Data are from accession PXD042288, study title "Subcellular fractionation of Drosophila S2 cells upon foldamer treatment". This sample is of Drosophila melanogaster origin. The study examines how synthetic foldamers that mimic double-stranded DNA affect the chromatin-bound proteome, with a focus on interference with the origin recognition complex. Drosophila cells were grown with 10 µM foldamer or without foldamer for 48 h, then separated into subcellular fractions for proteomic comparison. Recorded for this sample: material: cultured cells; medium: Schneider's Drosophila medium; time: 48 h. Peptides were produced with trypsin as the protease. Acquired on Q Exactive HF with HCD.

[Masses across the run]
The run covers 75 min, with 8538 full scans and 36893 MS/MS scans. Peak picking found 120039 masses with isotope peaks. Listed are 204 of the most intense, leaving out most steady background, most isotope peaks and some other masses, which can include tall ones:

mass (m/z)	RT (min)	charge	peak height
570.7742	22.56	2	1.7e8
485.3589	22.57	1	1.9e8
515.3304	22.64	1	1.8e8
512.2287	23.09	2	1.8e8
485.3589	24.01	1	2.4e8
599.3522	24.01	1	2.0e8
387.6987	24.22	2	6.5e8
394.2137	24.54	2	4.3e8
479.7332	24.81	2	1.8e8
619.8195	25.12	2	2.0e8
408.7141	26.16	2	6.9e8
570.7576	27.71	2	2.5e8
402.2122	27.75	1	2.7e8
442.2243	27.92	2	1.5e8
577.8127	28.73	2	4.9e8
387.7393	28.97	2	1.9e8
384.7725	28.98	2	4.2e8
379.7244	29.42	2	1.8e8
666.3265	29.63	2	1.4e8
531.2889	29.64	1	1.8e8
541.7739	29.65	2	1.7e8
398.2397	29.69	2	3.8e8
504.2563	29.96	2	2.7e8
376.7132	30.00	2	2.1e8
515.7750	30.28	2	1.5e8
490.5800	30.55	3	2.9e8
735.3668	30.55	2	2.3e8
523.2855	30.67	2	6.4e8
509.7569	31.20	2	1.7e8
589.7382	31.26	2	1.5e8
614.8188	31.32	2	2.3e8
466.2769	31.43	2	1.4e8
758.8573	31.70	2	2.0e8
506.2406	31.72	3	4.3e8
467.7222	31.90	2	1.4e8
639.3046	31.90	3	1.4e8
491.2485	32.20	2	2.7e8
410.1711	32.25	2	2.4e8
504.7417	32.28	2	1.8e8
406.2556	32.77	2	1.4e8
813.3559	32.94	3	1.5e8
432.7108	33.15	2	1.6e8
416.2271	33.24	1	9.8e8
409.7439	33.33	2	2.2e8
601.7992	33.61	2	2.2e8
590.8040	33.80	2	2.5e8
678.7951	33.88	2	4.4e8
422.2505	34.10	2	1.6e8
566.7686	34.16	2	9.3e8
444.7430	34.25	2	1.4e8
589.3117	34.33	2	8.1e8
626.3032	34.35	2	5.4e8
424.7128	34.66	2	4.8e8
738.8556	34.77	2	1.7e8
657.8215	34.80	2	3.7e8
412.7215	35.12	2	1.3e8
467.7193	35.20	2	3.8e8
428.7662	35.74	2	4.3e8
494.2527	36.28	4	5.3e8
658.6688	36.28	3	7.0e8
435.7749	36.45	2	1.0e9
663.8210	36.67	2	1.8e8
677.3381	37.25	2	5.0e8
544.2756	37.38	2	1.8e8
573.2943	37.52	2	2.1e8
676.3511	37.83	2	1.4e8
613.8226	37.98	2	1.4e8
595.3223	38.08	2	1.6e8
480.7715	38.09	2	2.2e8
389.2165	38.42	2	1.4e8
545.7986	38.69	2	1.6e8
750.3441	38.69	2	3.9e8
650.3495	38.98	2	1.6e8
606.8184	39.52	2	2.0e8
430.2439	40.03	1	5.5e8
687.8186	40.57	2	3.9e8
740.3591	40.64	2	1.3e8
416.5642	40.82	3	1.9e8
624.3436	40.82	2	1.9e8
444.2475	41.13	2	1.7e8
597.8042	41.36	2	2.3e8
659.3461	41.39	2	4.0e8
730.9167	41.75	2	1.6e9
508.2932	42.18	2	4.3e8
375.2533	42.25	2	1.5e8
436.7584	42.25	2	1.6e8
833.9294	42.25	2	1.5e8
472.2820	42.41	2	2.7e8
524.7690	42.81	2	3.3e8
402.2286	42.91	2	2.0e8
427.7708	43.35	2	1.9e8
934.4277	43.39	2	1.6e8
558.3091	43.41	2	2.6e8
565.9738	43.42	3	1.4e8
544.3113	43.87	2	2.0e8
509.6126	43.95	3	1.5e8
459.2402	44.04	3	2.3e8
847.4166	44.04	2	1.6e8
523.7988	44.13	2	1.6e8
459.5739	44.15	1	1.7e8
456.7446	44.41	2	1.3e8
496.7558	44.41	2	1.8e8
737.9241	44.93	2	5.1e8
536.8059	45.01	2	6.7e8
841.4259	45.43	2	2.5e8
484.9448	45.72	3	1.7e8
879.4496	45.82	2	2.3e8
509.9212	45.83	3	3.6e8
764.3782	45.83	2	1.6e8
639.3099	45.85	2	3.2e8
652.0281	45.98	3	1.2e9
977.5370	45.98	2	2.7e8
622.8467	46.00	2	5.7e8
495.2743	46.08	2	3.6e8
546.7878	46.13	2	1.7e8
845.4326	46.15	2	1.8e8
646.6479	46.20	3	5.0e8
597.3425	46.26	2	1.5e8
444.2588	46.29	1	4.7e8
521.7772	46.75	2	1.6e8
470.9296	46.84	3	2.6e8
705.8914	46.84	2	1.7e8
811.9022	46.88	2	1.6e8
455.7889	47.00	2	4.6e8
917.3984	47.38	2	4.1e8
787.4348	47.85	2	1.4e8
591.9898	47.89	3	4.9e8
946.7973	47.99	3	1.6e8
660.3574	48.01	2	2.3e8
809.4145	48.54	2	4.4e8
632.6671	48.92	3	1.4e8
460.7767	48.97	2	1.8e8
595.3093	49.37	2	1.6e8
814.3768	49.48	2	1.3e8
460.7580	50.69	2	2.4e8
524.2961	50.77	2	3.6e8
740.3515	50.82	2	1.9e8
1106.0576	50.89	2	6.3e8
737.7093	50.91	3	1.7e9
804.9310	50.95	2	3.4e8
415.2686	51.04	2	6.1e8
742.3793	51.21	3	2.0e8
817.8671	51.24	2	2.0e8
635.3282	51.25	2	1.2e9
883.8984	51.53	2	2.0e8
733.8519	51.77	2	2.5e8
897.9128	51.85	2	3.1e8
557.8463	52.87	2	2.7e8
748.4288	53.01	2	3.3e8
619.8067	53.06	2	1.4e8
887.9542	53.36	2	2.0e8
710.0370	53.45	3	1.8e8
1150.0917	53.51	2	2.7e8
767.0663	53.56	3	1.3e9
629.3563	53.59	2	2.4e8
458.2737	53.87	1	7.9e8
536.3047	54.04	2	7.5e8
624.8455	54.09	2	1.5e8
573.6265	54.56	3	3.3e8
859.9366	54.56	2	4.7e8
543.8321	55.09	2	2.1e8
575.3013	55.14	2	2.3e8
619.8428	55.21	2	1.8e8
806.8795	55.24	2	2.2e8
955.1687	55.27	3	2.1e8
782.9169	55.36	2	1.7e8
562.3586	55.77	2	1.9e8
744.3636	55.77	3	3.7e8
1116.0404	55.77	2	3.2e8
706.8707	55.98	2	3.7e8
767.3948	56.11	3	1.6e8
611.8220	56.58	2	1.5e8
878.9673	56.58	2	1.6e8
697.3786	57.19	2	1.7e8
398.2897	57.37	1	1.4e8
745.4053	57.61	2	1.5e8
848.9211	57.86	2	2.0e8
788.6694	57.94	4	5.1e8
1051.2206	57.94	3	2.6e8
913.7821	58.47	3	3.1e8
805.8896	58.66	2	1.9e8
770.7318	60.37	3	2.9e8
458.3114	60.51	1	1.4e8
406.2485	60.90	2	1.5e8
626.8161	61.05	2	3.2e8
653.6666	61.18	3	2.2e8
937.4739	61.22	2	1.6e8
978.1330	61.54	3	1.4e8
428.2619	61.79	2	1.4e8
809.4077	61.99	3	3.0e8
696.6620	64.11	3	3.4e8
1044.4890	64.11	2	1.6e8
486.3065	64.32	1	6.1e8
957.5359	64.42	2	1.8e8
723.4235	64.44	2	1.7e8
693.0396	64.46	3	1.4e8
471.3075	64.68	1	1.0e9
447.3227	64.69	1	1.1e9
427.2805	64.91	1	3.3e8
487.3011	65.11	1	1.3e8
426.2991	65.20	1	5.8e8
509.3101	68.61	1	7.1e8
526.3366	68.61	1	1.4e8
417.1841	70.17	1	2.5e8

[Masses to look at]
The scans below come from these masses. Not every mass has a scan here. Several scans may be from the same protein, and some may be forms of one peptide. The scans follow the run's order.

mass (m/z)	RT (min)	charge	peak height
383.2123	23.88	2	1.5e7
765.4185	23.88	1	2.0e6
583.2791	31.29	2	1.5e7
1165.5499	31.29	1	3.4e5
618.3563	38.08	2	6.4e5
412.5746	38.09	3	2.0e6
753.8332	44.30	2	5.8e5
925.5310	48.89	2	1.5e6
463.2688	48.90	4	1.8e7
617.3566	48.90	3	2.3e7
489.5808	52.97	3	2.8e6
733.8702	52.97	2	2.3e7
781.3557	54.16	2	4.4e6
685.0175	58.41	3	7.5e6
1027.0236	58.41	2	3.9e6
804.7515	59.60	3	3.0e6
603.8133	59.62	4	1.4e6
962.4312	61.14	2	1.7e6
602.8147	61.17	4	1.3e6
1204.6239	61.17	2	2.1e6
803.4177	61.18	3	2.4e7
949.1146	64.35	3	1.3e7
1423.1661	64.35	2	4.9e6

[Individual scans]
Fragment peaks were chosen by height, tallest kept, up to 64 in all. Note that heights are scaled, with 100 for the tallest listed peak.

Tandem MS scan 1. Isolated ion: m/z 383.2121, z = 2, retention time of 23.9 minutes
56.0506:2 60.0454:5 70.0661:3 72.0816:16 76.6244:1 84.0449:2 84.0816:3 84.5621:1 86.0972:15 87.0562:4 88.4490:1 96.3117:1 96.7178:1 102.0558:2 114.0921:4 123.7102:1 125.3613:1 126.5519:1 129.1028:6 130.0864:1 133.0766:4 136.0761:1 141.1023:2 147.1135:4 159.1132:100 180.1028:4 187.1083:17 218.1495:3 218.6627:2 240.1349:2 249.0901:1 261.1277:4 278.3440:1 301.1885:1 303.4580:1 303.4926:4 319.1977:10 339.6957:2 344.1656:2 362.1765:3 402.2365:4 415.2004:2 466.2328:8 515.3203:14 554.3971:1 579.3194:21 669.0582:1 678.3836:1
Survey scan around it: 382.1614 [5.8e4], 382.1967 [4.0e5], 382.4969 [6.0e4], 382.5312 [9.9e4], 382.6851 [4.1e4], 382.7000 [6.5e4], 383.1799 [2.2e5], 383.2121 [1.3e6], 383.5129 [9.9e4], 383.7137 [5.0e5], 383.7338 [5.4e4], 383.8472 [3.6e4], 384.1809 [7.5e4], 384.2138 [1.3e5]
Top candidate: SVIM(+15.99)TAK
Estimated probability: 99%
Protein: Glutathione S-transferase D1 (GstD1, P20432)
Annotation: 60.05 = a1 | 72.08 = V immonium | 84.08 = K-NH3 immonium | 86.10 = L/I immonium | 129.10 = y1-H2O | 130.09 = y1-NH3 | 147.11 = y1 | 159.11 = a2 | 187.11 = b2 | 218.15 = y2 | 249.09 = int M(+15.99)T | 261.13 = int IM(+15.99) | 301.19 = y3-H2O | 319.20 = y3 | 339.70 = y6++ | 344.17 = int IM(+15.99)T-H2O | 362.18 = int IM(+15.99)T | 402.24 = y4-CH4SO | 466.23 = y4 | 515.32 = y5-CH4SO | 579.32 = y5 | 678.38 = y6

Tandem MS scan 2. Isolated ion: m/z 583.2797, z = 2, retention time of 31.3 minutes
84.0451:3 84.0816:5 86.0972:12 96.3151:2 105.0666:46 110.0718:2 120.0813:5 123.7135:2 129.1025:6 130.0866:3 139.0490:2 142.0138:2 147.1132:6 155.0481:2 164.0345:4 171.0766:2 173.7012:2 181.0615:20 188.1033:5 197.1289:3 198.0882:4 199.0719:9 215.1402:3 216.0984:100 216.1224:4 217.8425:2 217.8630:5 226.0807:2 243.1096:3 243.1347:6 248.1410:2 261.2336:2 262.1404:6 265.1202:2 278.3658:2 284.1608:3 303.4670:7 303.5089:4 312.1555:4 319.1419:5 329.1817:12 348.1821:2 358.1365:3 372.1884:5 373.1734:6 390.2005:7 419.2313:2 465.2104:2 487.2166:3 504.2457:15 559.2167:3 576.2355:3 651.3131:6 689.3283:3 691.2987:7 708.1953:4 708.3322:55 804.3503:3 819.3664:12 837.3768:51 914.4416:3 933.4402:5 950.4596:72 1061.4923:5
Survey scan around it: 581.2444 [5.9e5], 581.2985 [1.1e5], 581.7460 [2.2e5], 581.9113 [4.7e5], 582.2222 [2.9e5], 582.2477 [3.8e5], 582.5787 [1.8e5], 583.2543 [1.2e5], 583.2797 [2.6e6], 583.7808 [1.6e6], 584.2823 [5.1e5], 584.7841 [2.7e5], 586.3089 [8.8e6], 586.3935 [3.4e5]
Top candidate: SQLEGFNQDK
Estimated probability: 99%
Protein: MIP21378p (D5AEL7)
Annotation: 84.05 = E-H2O immonium | 84.08 = K-NH3 immonium | 86.10 = L/I immonium | 120.08 = F immonium | 129.10 = y1-H2O | 130.09 = y1-NH3 | 147.11 = y1 | 188.10 = a2 | 198.09 = b2-H2O | 199.07 = b2-NH3 | 215.14 = int LE-CO | 216.10 = b2 | 243.11 = int NQ | 243.13 = int LE | 262.14 = y2 | 312.16 = b3-NH3 | 319.14 = int GFN | 329.18 = b3 | 358.14 = int NQD | 372.19 = y3-H2O | 373.17 = y3-NH3 | 390.20 = y3 | 487.22 = y4-NH3 | 504.25 = y4 | 651.31 = y5 | 708.33 = y6 | 819.37 = y7-H2O | 837.38 = y7 | 933.44 = y8-NH3 | 950.46 = y8 | 1061.49 = y9-NH3

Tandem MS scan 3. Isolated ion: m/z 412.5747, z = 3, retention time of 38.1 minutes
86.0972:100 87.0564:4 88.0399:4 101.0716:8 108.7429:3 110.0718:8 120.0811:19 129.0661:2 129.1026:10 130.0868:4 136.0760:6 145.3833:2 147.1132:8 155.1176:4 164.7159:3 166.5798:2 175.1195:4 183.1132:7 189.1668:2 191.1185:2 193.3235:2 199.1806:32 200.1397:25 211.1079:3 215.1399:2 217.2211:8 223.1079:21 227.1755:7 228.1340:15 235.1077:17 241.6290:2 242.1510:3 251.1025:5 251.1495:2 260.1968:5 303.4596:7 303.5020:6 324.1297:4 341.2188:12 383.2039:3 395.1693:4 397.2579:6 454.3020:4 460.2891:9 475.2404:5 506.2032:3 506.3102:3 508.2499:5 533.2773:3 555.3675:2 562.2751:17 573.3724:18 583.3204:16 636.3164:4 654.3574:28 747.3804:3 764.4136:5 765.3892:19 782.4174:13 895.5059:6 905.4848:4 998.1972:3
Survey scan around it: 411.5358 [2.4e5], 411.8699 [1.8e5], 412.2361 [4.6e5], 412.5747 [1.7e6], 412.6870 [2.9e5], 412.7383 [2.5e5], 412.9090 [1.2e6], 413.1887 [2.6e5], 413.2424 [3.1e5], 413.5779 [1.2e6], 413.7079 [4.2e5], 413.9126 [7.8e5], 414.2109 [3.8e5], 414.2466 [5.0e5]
Top candidate: LLNLQAGEHLK
Estimated probability: 99%
Protein: Glutathione S-transferase D1 (GstD1, P20432)
Annotation: 86.10 = L/I immonium | 87.06 = N immonium | 101.07 = Q immonium | 110.07 = H immonium | 129.07 = int AG | 129.10 = y1-H2O | 130.09 = y1-NH3 | 147.11 = y1 | 199.18 = a2 | 200.14 = int LN-CO | 227.18 = b2 | 228.13 = int LN | 242.15 = int LQ | 251.15 = int HL | 260.20 = y2 | 324.13 = int GEH | 341.22 = b3 | 395.17 = int AGEH | 397.26 = y3 | 454.30 = b4 | 583.32 = y5 | 654.36 = y6 | 765.39 = y7-NH3 | 782.42 = y7 | 895.51 = y8

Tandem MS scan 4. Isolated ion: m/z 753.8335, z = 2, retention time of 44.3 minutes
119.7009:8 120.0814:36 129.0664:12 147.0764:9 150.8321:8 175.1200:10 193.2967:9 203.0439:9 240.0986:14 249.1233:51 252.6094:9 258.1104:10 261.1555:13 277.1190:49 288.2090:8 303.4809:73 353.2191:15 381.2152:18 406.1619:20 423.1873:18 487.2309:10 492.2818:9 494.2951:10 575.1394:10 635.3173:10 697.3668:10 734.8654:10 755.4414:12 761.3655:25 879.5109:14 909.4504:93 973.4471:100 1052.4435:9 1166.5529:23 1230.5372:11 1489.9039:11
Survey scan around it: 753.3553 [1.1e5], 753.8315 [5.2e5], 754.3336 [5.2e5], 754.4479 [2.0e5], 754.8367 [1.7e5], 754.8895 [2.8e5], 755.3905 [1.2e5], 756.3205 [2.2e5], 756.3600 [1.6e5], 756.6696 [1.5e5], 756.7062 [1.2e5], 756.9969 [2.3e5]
Top candidate: FEEQPDYM(+15.99)YLR
Estimated probability: 99%
Protein: Casein kinase I isoform alpha (CkIalpha, P54367)
Annotation: 120.08 = F immonium | 175.12 = y1 | 240.10 = int EQ-H2O | 249.12 = a2 | 258.11 = int EQ | 277.12 = b2 | 406.16 = b3 | 487.23 = y7++ | 697.37 = y5-CH4SO | 761.37 = y5 | 909.45 = y7-CH4SO | 973.45 = y7 | 1166.55 = y9-CH4SO | 1230.54 = y9

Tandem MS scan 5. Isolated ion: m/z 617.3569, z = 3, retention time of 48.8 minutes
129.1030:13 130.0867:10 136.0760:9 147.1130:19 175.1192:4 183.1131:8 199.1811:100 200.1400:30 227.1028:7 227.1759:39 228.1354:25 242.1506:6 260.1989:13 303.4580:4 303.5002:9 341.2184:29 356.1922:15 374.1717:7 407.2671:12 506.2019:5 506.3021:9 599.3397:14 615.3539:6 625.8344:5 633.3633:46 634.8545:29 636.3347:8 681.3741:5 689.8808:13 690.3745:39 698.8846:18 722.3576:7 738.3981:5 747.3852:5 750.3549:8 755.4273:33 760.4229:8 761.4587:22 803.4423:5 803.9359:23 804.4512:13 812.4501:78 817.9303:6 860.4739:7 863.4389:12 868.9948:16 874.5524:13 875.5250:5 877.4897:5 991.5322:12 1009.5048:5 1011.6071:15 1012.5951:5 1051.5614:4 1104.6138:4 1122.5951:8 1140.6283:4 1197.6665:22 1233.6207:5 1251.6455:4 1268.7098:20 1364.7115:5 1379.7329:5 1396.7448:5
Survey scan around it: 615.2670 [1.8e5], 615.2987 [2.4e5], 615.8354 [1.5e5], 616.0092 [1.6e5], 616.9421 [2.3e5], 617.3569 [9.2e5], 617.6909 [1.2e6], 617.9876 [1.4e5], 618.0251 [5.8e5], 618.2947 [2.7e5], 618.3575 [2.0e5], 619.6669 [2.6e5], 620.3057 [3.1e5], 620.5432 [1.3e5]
Compared with scan 3, the neutral mass is about 614.35 Da heavier. Recurring here: scan 3's b2, b3, y1 and y2. Shifted by that mass: scan 3's y3 to 1011.61 (y8 here), y5 to 1197.67 (y10 here), y6 to 1268.71 (y11 here), y7 to 1396.74 (y12 here).
Top candidate: LLNLQAGEHLKPEFLK
Estimated probability: 99%
Protein: Glutathione S-transferase D1 (GstD1, P20432)
Annotation: 129.10 = y1-H2O | 130.09 = y1-NH3 | 147.11 = y1 | 199.18 = a2 | 200.14 = int LN-CO | 227.10 = int PE | 227.18 = b2 | 228.14 = int LN | 242.15 = int LQ | 260.20 = y2 | 341.22 = b3 | 356.19 = int NLQ | 374.17 = int PEF | 407.27 = y3 | 506.30 = y8++ | 599.34 = y10++ | 615.35 = y5-H2O | 633.36 = y5 | 634.85 = y11++ | 689.88 = y12-H2O++ | 690.37 = y12-NH3++ | 698.88 = y12++ | 755.43 = y13++ | 761.46 = y6 | 803.44 = y14-H2O++ | 803.94 = y14-NH3++ | 812.45 = y14++ | 860.47 = y15-NH3++ | 868.99 = y15++ | 874.55 = y7 | 1011.61 = y8 | 1140.63 = y9 | 1197.67 = y10 | 1268.71 = y11 | 1379.73 = y12-NH3 | 1396.74 = y12

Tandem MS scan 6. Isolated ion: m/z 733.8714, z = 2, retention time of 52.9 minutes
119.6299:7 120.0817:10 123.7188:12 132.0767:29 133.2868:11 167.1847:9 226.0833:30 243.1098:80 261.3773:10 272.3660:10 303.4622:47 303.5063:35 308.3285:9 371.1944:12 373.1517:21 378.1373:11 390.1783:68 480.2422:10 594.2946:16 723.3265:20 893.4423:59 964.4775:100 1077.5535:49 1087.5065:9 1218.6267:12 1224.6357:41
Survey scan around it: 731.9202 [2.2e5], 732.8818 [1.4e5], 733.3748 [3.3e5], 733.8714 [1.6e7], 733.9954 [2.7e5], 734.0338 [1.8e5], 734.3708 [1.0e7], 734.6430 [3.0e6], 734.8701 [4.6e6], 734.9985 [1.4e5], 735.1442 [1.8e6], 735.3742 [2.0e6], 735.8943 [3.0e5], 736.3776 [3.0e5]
Top candidate: NQFIAGIENFDAK
Estimated probability: 99%
Protein: MIP21378p (D5AEL7)
Annotation: 120.08 = F immonium | 226.08 = b2-NH3 | 243.11 = b2 | 371.19 = int AGIE | 373.15 = b3-NH3 | 390.18 = b3 | 480.24 = y4 | 594.29 = y5 | 723.33 = y6 | 893.44 = y8 | 964.48 = y9 | 1077.55 = y10 | 1224.64 = y11

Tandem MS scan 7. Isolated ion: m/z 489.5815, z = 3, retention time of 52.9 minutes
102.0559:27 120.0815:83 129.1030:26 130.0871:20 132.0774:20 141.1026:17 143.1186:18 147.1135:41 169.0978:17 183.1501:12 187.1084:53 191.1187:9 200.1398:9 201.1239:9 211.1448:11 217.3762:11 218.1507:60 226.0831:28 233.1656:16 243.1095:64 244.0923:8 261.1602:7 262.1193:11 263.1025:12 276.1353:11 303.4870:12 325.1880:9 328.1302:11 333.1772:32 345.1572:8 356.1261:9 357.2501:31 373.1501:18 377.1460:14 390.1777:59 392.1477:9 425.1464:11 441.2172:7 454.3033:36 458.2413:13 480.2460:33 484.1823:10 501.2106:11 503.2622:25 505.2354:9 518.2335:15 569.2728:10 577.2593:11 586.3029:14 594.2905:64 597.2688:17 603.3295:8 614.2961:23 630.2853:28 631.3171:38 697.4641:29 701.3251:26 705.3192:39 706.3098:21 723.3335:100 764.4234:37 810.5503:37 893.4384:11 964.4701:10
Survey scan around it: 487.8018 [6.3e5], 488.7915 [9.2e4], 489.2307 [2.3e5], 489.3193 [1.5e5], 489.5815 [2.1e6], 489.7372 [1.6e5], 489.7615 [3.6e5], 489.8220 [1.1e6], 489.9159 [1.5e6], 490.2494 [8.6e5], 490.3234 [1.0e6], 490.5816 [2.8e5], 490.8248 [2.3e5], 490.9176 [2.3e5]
Same neutral mass as scan 6, at another charge and at about the same time. Recurring here: scan 6's b2, b3, y4, y5, y6, y8 and y9.
Top candidate: NQFIAGIENFDAK
Estimated probability: 99%
Protein: MIP21378p (D5AEL7)
Annotation: 102.06 = E immonium | 120.08 = F immonium | 129.10 = y1-H2O | 130.09 = y1-NH3 | 147.11 = y1 | 200.14 = y2-H2O | 201.12 = y2-NH3 | 218.15 = y2 | 226.08 = b2-NH3 | 233.17 = int FI-CO | 243.11 = b2 | 244.09 = int EN | 261.16 = int FI | 262.12 = int NF | 263.10 = int FD | 276.14 = int QF | 333.18 = y3 | 373.15 = b3-NH3 | 377.15 = int NFD | 390.18 = b3 | 480.25 = y4 | 503.26 = b4 | 577.26 = y5-NH3 | 594.29 = y5 | 603.33 = a6 | 614.30 = b6-NH3 | 631.32 = b6 | 705.32 = y6-H2O | 706.31 = y6-NH3 | 723.33 = y6 | 893.44 = y8 | 964.47 = y9

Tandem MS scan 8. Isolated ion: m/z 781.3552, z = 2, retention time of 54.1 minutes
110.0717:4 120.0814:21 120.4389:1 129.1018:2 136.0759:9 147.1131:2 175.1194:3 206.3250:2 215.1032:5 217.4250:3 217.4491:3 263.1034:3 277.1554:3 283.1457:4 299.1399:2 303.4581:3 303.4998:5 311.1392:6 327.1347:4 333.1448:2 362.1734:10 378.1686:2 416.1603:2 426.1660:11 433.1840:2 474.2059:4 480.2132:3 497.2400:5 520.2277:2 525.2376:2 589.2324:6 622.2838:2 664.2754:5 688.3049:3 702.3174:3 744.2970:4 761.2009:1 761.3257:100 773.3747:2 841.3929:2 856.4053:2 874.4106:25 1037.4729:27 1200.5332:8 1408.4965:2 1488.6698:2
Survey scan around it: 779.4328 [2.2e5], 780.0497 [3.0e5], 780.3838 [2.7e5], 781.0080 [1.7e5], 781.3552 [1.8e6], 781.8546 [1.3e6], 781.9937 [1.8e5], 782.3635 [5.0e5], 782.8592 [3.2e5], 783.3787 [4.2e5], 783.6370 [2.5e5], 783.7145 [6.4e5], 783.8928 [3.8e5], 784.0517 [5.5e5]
Top candidate: VDFYYLPGSSPC[+58.0055]R
Estimated probability: 90%
Protein: Glutathione S-transferase D1 (GstD1, P20432)
Annotation: 120.08 = F immonium | 136.08 = Y immonium | 175.12 = y1 | 215.10 = b2 | 263.10 = int DF | 277.16 = int YL | 283.15 = int FY-CO | 299.14 = int YY-CO | 311.14 = int FY | 327.13 = int YY | 362.17 = b3 | 416.16 = y3-NH3 | 426.17 = int DFY | 433.18 = y3 | 474.21 = int FYY | 497.24 = a4 | 520.23 = y4 | 525.24 = b4 | 589.23 = y5-H2O | 664.28 = y6 | 688.30 = b5 | 744.30 = y7-NH3 | 761.33 = y7 | 856.41 = y8-H2O | 874.41 = y8 | 1037.47 = y9 | 1200.53 = y10

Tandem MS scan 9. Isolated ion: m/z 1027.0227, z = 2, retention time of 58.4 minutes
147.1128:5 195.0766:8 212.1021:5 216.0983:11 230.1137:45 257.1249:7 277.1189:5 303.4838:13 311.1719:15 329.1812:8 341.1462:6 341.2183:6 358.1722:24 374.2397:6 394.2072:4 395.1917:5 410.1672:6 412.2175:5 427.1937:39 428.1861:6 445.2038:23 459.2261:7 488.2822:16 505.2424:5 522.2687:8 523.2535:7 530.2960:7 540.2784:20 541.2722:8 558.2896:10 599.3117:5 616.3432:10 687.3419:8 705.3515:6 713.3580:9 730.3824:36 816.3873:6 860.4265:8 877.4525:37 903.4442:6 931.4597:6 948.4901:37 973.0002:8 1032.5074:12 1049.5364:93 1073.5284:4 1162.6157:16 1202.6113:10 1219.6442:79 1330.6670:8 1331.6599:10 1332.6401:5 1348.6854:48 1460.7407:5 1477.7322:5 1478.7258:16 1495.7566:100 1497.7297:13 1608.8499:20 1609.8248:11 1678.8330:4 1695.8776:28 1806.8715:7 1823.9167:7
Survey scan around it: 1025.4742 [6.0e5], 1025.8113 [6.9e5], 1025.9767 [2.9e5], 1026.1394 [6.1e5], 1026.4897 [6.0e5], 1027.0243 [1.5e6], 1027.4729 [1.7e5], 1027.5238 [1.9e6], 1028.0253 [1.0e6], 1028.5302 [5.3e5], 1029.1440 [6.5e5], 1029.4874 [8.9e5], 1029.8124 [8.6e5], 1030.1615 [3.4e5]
Top candidate: TQQSIFEGITAFNQNNLK
Estimated probability: 99%
Protein: MIP21378p (D5AEL7)
Annotation: 147.11 = y1 | 212.10 = b2-H2O | 216.10 = int QS | 230.11 = b2 | 257.12 = int QQ | 277.12 = int FE | 311.17 = int QSI-H2O | 329.18 = int QSI | 341.15 = b3-NH3 | 358.17 = b3 | 374.24 = y3 | 427.19 = b4-H2O | 445.20 = b4 | 488.28 = y4 | 530.30 = a5 | 540.28 = b5-H2O | 558.29 = b5 | 599.31 = y5-NH3 | 616.34 = y5 | 687.34 = b6-H2O | 705.35 = b6 | 713.36 = y6-NH3 | 730.38 = y6 | 816.39 = b7-H2O | 860.43 = y7-NH3 | 877.45 = y7 | 931.46 = y8-NH3 | 948.49 = y8 | 1032.51 = y9-NH3 | 1049.54 = y9 | 1162.62 = y10 | 1202.61 = y11-NH3 | 1219.64 = y11 | 1330.67 = y12-H2O | 1331.66 = y12-NH3 | 1348.69 = y12 | 1477.73 = y13-H2O | 1478.73 = y13-NH3 | 1495.76 = y13 | 1608.85 = y14 | 1678.83 = y15-NH3 | 1695.88 = y15 | 1823.92 = y16

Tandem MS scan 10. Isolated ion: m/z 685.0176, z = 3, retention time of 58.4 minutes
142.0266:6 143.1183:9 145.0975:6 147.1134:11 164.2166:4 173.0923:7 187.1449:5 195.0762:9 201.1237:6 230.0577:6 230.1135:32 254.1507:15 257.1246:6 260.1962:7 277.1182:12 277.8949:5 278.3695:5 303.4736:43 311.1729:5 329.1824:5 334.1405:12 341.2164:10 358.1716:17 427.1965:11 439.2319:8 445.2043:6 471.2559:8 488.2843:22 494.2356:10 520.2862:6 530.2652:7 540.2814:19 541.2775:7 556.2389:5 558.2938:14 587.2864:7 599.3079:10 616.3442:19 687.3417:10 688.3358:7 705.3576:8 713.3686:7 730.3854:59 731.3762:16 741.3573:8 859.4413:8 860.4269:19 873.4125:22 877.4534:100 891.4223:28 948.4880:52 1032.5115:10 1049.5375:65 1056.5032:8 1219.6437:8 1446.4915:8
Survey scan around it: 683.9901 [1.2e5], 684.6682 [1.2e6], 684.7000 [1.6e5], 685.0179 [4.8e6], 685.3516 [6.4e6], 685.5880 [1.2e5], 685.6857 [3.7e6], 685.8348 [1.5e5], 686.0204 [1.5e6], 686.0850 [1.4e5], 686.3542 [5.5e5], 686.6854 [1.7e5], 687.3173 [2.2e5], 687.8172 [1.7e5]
Same neutral mass as scan 9, in a different charge state and at about the same time. Recurring here: that scan's y1, y4, y5, y6, y7, y8, y9 and y11.
Top candidate: TQQSIFEGITAFNQNNLK
Estimated probability: 99%
Protein: MIP21378p (D5AEL7)
Annotation: 145.10 = int TA-CO | 147.11 = y1 | 173.09 = int TA | 201.12 = int SI | 230.11 = b2 | 257.12 = int QQ | 260.20 = y2 | 277.12 = int FE | 311.17 = int QSI-H2O | 329.18 = int QSI | 334.14 = int FEG | 358.17 = b3 | 427.20 = b4-H2O | 439.23 = y7++ | 445.20 = b4 | 471.26 = y4-NH3 | 488.28 = y4 | 540.28 = b5-H2O | 558.29 = b5 | 616.34 = y5 | 687.34 = b6-H2O | 688.34 = b6-NH3 | 705.36 = b6 | 730.39 = y6 | 860.43 = y7-NH3 | 873.41 = b8-H2O | 877.45 = y7 | 891.42 = b8 | 948.49 = y8 | 1032.51 = y9-NH3 | 1049.54 = y9 | 1219.64 = y11

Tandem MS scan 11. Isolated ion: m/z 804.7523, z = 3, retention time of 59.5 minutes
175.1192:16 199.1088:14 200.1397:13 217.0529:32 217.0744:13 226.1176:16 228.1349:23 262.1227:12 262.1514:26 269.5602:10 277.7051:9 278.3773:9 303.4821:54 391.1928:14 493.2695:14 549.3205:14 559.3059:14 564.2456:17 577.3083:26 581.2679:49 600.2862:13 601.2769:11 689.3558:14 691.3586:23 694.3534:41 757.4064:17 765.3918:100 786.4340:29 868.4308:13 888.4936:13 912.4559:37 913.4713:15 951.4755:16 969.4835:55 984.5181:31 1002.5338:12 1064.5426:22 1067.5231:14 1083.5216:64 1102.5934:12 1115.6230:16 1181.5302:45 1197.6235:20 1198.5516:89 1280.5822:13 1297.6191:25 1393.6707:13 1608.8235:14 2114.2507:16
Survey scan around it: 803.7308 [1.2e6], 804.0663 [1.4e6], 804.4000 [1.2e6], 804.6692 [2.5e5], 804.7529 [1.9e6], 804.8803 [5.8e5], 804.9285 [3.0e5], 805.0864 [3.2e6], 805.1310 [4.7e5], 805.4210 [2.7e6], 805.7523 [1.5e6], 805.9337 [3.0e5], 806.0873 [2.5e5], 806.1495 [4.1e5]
Top candidate: INPQHTIPTLVDNGFALW(+3.99)ESR
Estimated probability: 85%
Protein: Glutathione S-transferase D1 (GstD1, P20432) (or a close relative)
Annotation: 175.12 = y1 | 199.11 = int PT | 200.14 = a2 | 226.12 = int PQ | 228.13 = b2 | 262.15 = y2 | 391.19 = y3 | 564.25 = y4-NH3 | 577.31 = int PQHTI | 581.27 = y4 | 691.36 = b6 | 694.35 = y5 | 765.39 = y6 | 786.43 = b7-H2O | 912.46 = y7 | 951.48 = y8-H2O | 969.48 = y8 | 984.52 = b9-H2O | 1002.53 = b9 | 1083.52 = y9 | 1115.62 = b10 | 1181.53 = y10-NH3 | 1198.55 = y10 | 1280.58 = y11-NH3 | 1297.62 = y11 | 1393.67 = y12-NH3

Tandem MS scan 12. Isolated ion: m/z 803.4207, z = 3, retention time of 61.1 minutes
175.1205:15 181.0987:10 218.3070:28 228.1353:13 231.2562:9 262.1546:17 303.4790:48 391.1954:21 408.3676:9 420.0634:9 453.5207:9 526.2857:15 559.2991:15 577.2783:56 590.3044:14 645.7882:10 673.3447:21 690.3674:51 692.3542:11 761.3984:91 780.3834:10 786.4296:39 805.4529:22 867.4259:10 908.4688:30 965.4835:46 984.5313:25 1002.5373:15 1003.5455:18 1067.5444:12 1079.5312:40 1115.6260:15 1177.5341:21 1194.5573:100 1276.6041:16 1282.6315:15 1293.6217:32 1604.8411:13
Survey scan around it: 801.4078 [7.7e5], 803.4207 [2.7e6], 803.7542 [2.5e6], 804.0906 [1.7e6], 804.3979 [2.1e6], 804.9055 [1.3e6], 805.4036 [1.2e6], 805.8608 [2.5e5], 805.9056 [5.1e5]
Relative to scan 11, the neutral mass is about 3.99 Da lighter. Recurring here: that scan's b2, b9, b10, y1, y2 and y3. Shifted by that mass: that scan's y4 to 577.28, y5 to 690.37, y6 to 761.40, y7 to 908.47, y8 to 965.48.
Top candidate: INPQHTIPTLVDNGFALWESR
Estimated probability: 90%
Also possible: LNPQHTIPTLVDNGFAIWESR - 5%
Protein: Glutathione S-transferase D1 (GstD1, P20432) (or a close relative)
Annotation (first sequence): 175.12 = y1 | 228.14 = b2 | 262.15 = y2 | 391.20 = y3 | 526.29 = int PTLVD | 577.28 = y4 | 590.30 = b5 | 673.34 = b6-H2O | 690.37 = y5 | 761.40 = y6 | 786.43 = b7-H2O | 908.47 = y7 | 965.48 = y8 | 984.53 = b9-H2O | 1002.54 = b9 | 1003.55 = b9 M+1 | 1079.53 = y9 | 1115.63 = b10 | 1177.53 = y10-NH3 | 1194.56 = y10 | 1276.60 = y11-NH3 | 1293.62 = y11

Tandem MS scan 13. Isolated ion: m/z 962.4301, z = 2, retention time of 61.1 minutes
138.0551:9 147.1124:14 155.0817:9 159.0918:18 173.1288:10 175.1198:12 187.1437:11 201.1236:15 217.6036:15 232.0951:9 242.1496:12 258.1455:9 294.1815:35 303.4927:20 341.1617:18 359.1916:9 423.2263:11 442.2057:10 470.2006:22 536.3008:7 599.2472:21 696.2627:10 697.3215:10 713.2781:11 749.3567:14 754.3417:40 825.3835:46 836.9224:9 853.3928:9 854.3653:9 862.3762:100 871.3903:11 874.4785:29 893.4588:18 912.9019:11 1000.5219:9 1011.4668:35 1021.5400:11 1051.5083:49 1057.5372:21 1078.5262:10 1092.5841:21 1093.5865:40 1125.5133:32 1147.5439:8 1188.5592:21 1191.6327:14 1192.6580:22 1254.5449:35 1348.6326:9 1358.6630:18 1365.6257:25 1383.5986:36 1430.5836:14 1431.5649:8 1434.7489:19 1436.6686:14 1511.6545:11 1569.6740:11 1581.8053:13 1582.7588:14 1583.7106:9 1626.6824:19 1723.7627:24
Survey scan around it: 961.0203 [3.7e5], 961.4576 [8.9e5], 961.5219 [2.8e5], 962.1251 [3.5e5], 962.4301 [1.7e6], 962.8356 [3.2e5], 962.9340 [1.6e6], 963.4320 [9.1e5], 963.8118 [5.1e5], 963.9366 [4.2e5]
Top candidate: VTPGWEENWAGC[+58.0055]LEFK
Estimated probability: 90%
Protein: Glutathione S-transferase D1 (GstD1, P20432)
Annotation: 147.11 = y1 | 155.08 = int PG | 159.09 = W immonium | 173.13 = a2 | 201.12 = b2 | 294.18 = y2 | 341.16 = int PGW | 423.23 = y3 | 442.21 = int TPGW | 470.20 = int PGWE | 536.30 = y4 | 599.25 = int PGWEE | 697.32 = y5 | 754.34 = y6 | 825.38 = y7 | 862.38 = y14++ | 912.90 = y15++ | 1011.47 = y8 | 1125.51 = y9 | 1254.54 = y10 | 1383.60 = y11 | 1569.67 = y12 | 1626.68 = y13 | 1723.76 = y14

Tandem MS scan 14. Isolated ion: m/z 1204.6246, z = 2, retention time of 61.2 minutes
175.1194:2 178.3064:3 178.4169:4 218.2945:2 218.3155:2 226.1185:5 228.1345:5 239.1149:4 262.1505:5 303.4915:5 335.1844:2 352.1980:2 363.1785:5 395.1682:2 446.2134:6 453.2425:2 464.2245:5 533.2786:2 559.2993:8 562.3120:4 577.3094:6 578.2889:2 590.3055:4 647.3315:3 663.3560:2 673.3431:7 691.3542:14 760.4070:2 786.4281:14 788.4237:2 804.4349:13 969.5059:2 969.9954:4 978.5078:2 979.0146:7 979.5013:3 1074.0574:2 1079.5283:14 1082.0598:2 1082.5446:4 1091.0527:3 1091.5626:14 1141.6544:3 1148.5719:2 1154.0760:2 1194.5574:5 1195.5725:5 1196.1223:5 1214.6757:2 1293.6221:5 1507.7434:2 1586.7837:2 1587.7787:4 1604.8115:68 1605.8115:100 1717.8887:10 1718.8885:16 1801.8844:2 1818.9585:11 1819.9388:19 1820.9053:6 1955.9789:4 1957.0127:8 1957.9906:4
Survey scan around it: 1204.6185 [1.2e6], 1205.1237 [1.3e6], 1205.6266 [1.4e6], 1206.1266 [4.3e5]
The same neutral mass as scan 12, in a different charge state and at about the same time. Recurring here: that scan's b2, b5, y1, y2, y9, y10 and y11.
Top candidate: INPQHTIPTLVDNGFALWESR
Estimated probability: 90%
Also possible: LNPQHTIPTLVDNGFAIWESR - 5%
Protein: Glutathione S-transferase D1 (GstD1, P20432) (or a close relative)
Annotation (first sequence): 175.12 = y1 | 226.12 = int PQ | 228.13 = b2 | 239.11 = int HT | 262.15 = y2 | 352.20 = int HTI | 363.18 = int PQH | 453.24 = b4 | 464.22 = int PQHT | 562.31 = a5 | 577.31 = int PQHTI | 590.31 = b5 | 663.36 = a6 | 673.34 = b6-H2O | 691.35 = b6 | 786.43 = b7-H2O | 804.43 = b7 | 969.51 = y17-H2O++ | 970.00 = y17-NH3++ | 978.51 = y17++ | 1074.06 = b19++ | 1079.53 = y9 | 1082.06 = y19-H2O++ | 1082.54 = y19-NH3++ | 1091.05 = y19++ | 1194.56 = y10 | 1196.12 = parent-NH3++ | 1214.68 = b11 | 1293.62 = y11 | 1507.74 = y13 | 1586.78 = y14-H2O | 1587.78 = y14-NH3 | 1604.81 = y14 | 1605.81 = y14 M+1 | 1717.89 = y15 | 1718.89 = b16 | 1801.88 = y16-NH3 | 1818.96 = y16 | 1955.98 = y17

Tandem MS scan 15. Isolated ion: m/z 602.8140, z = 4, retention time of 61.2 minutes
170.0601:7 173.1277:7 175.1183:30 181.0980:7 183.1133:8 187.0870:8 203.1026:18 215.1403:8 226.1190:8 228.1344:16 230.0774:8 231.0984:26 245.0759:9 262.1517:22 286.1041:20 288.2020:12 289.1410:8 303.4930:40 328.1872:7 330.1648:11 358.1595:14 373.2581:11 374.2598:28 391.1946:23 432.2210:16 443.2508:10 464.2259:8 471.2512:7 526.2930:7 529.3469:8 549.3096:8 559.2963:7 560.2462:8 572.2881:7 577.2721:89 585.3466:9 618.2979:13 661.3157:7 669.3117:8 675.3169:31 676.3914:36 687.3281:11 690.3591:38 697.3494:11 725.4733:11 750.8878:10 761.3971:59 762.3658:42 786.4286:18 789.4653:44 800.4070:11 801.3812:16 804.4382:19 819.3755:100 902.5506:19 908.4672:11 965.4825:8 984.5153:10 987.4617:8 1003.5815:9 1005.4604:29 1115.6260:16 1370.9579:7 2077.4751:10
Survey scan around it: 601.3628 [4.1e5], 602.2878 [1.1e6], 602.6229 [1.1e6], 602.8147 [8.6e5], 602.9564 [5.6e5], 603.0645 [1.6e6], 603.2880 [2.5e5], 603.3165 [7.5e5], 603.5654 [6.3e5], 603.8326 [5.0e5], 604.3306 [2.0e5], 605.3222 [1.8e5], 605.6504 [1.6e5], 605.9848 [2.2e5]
The same neutral mass as scan 14, at another charge and at about the same time. Shared peaks include scan 14's b2, b7, y1 and y2.
Top candidate: INPQHTIPTLVDNGFALWESR
Estimated probability: 90%
Also possible: LNPQHTIPTLVDNGFAIWESR - 5%
Protein: Glutathione S-transferase D1 (GstD1, P20432) (or a close relative)
Annotation (first sequence): 175.12 = y1 | 228.13 = b2 | 262.15 = y2 | 289.14 = y4++ | 328.19 = int LVD | 391.19 = y3 | 464.23 = int PQHT | 549.31 = b10-H2O++ | 560.25 = y4-NH3 | 572.29 = b5-H2O | 577.27 = y4 | 690.36 = y5 | 750.89 = b14++ | 761.40 = y6 | 786.43 = b7-H2O | 804.44 = b7 | 908.47 = y7 | 965.48 = y8 | 984.52 = b9-H2O | 1115.63 = b10

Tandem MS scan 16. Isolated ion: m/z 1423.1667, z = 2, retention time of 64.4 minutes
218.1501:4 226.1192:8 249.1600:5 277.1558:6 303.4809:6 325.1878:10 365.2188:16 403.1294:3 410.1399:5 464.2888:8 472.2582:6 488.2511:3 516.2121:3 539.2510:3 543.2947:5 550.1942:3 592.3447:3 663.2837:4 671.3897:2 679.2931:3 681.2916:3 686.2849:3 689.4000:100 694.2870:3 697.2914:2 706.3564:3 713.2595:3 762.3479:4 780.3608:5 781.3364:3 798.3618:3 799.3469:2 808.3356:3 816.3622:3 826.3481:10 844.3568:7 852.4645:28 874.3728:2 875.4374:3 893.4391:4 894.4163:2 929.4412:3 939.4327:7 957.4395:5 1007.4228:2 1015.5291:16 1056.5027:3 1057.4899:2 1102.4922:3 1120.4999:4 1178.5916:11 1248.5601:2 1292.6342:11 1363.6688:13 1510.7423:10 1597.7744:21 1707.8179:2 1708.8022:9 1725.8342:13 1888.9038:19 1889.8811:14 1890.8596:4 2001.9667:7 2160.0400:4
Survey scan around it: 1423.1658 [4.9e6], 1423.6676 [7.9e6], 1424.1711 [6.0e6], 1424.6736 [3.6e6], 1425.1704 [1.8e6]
Top candidate: LYFDM(+15.99)GTLYQSFANYYYPQVFAK
Estimated probability: 99%
Protein: Glutathione S-transferase D1 (GstD1, P20432)
Annotation: 218.15 = y2 | 226.12 = int PQ | 249.16 = a2 | 277.16 = b2 | 325.19 = int PQV | 365.22 = y3 | 410.14 = int FDM(+15.99) | 464.29 = y4 | 472.26 = int PQVF | 488.25 = int YPQV | 539.25 = b4 | 543.29 = int PQVFA | 592.34 = y5 | 686.28 = b5 | 689.40 = y6 | 780.36 = b7-CH4SO | 816.36 = a7 | 826.35 = b7-H2O | 844.36 = b7 | 852.46 = y7 | 893.44 = b8-CH4SO | 929.44 = a8 | 939.43 = b8-H2O | 957.44 = b8 | 1015.53 = y8 | 1056.50 = b9-CH4SO | 1102.49 = b9-H2O | 1120.50 = b9 | 1178.59 = y9 | 1248.56 = b10 | 1292.63 = y10 | 1363.67 = y11 | 1510.74 = y12 | 1597.77 = y13 | 1707.82 = y14-H2O | 1708.80 = y14-NH3 | 1725.83 = y14 | 1888.90 = y15 | 2001.97 = y16 | 2160.04 = y18

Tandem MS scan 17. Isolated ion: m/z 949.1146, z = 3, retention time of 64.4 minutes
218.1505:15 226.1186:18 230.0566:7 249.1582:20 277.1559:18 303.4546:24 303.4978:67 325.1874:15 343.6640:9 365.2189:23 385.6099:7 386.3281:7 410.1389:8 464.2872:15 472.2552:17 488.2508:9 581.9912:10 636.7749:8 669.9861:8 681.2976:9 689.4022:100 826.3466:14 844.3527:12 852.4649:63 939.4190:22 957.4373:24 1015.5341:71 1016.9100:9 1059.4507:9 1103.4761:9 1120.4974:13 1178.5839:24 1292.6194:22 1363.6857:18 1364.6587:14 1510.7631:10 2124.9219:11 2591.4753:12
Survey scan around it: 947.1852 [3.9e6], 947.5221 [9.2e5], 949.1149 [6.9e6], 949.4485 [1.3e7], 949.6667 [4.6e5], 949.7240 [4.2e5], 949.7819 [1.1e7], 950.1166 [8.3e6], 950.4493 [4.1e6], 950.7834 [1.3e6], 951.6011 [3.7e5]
The same neutral mass as scan 16, at another charge and at about the same time. Recurring here: that scan's y4, y6, y7, y8, y9, y10, y11 and y12.
Top candidate: LYFDM(+15.99)GTLYQSFANYYYPQVFAK
Estimated probability: 99%
Protein: Glutathione S-transferase D1 (GstD1, P20432)
Annotation: 218.15 = y2 | 226.12 = int PQ | 249.16 = a2 | 277.16 = b2 | 325.19 = int PQV | 365.22 = y3 | 410.14 = int FDM(+15.99) | 464.29 = y4 | 472.26 = int PQVF | 488.25 = int YPQV | 689.40 = y6 | 826.35 = b7-H2O | 844.35 = b7 | 852.46 = y7 | 939.42 = b8-H2O | 957.44 = b8 | 1015.53 = y8 | 1120.50 = b9 | 1178.58 = y9 | 1292.62 = y10 | 1363.69 = y11 | 1510.76 = y12

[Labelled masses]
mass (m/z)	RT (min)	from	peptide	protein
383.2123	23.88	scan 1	SVIM(+15.99)TAK	GstD1
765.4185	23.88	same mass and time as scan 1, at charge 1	SVIM(+15.99)TAK	GstD1
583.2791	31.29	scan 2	SQLEGFNQDK	MIP21378p (D5AEL7)
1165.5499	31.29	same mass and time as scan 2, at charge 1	SQLEGFNQDK	MIP21378p (D5AEL7)
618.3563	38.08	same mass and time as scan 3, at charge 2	LLNLQAGEHLK	GstD1
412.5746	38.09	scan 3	LLNLQAGEHLK	GstD1
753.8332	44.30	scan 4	FEEQPDYM(+15.99)YLR	CkIalpha
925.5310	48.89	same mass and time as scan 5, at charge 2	LLNLQAGEHLKPEFLK	GstD1
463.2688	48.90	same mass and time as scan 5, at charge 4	LLNLQAGEHLKPEFLK	GstD1
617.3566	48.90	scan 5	LLNLQAGEHLKPEFLK	GstD1
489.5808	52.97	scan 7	NQFIAGIENFDAK	MIP21378p (D5AEL7)
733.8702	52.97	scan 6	NQFIAGIENFDAK	MIP21378p (D5AEL7)
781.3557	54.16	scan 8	VDFYYLPGSSPC[+58.0055]R	GstD1
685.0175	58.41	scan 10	TQQSIFEGITAFNQNNLK	MIP21378p (D5AEL7)
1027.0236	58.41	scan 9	TQQSIFEGITAFNQNNLK	MIP21378p (D5AEL7)
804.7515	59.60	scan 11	INPQHTIPTLVDNGFALW(+3.99)ESR	GstD1 (or a close relative)
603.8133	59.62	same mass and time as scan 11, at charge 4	INPQHTIPTLVDNGFALW(+3.99)ESR	GstD1 (or a close relative)
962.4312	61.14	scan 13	VTPGWEENWAGC[+58.0055]LEFK	GstD1
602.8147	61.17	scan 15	INPQHTIPTLVDNGFALWESR	GstD1 (or a close relative)
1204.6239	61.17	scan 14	INPQHTIPTLVDNGFALWESR	GstD1 (or a close relative)
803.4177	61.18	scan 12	INPQHTIPTLVDNGFALWESR	GstD1 (or a close relative)
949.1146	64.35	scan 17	LYFDM(+15.99)GTLYQSFANYYYPQVFAK	GstD1
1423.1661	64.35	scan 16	LYFDM(+15.99)GTLYQSFANYYYPQVFAK	GstD1

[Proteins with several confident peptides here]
- Scans 1, 3, 5, 8, 11, 12, 13, 14, 15, 16 and 17: 7 peptides of Glutathione S-transferase D1 (GstD1, P20432). These scans cover residues 2-21, 31-67, 98-120 and 190-205 of its 209 residues. 1 of the peptides could also come from a close relative.
- Scans 2, 6, 7, 9 and 10: 3 peptides of MIP21378p (D5AEL7). These scans cover residues 20-29, 52-69 and 92-104 of its 129 residues.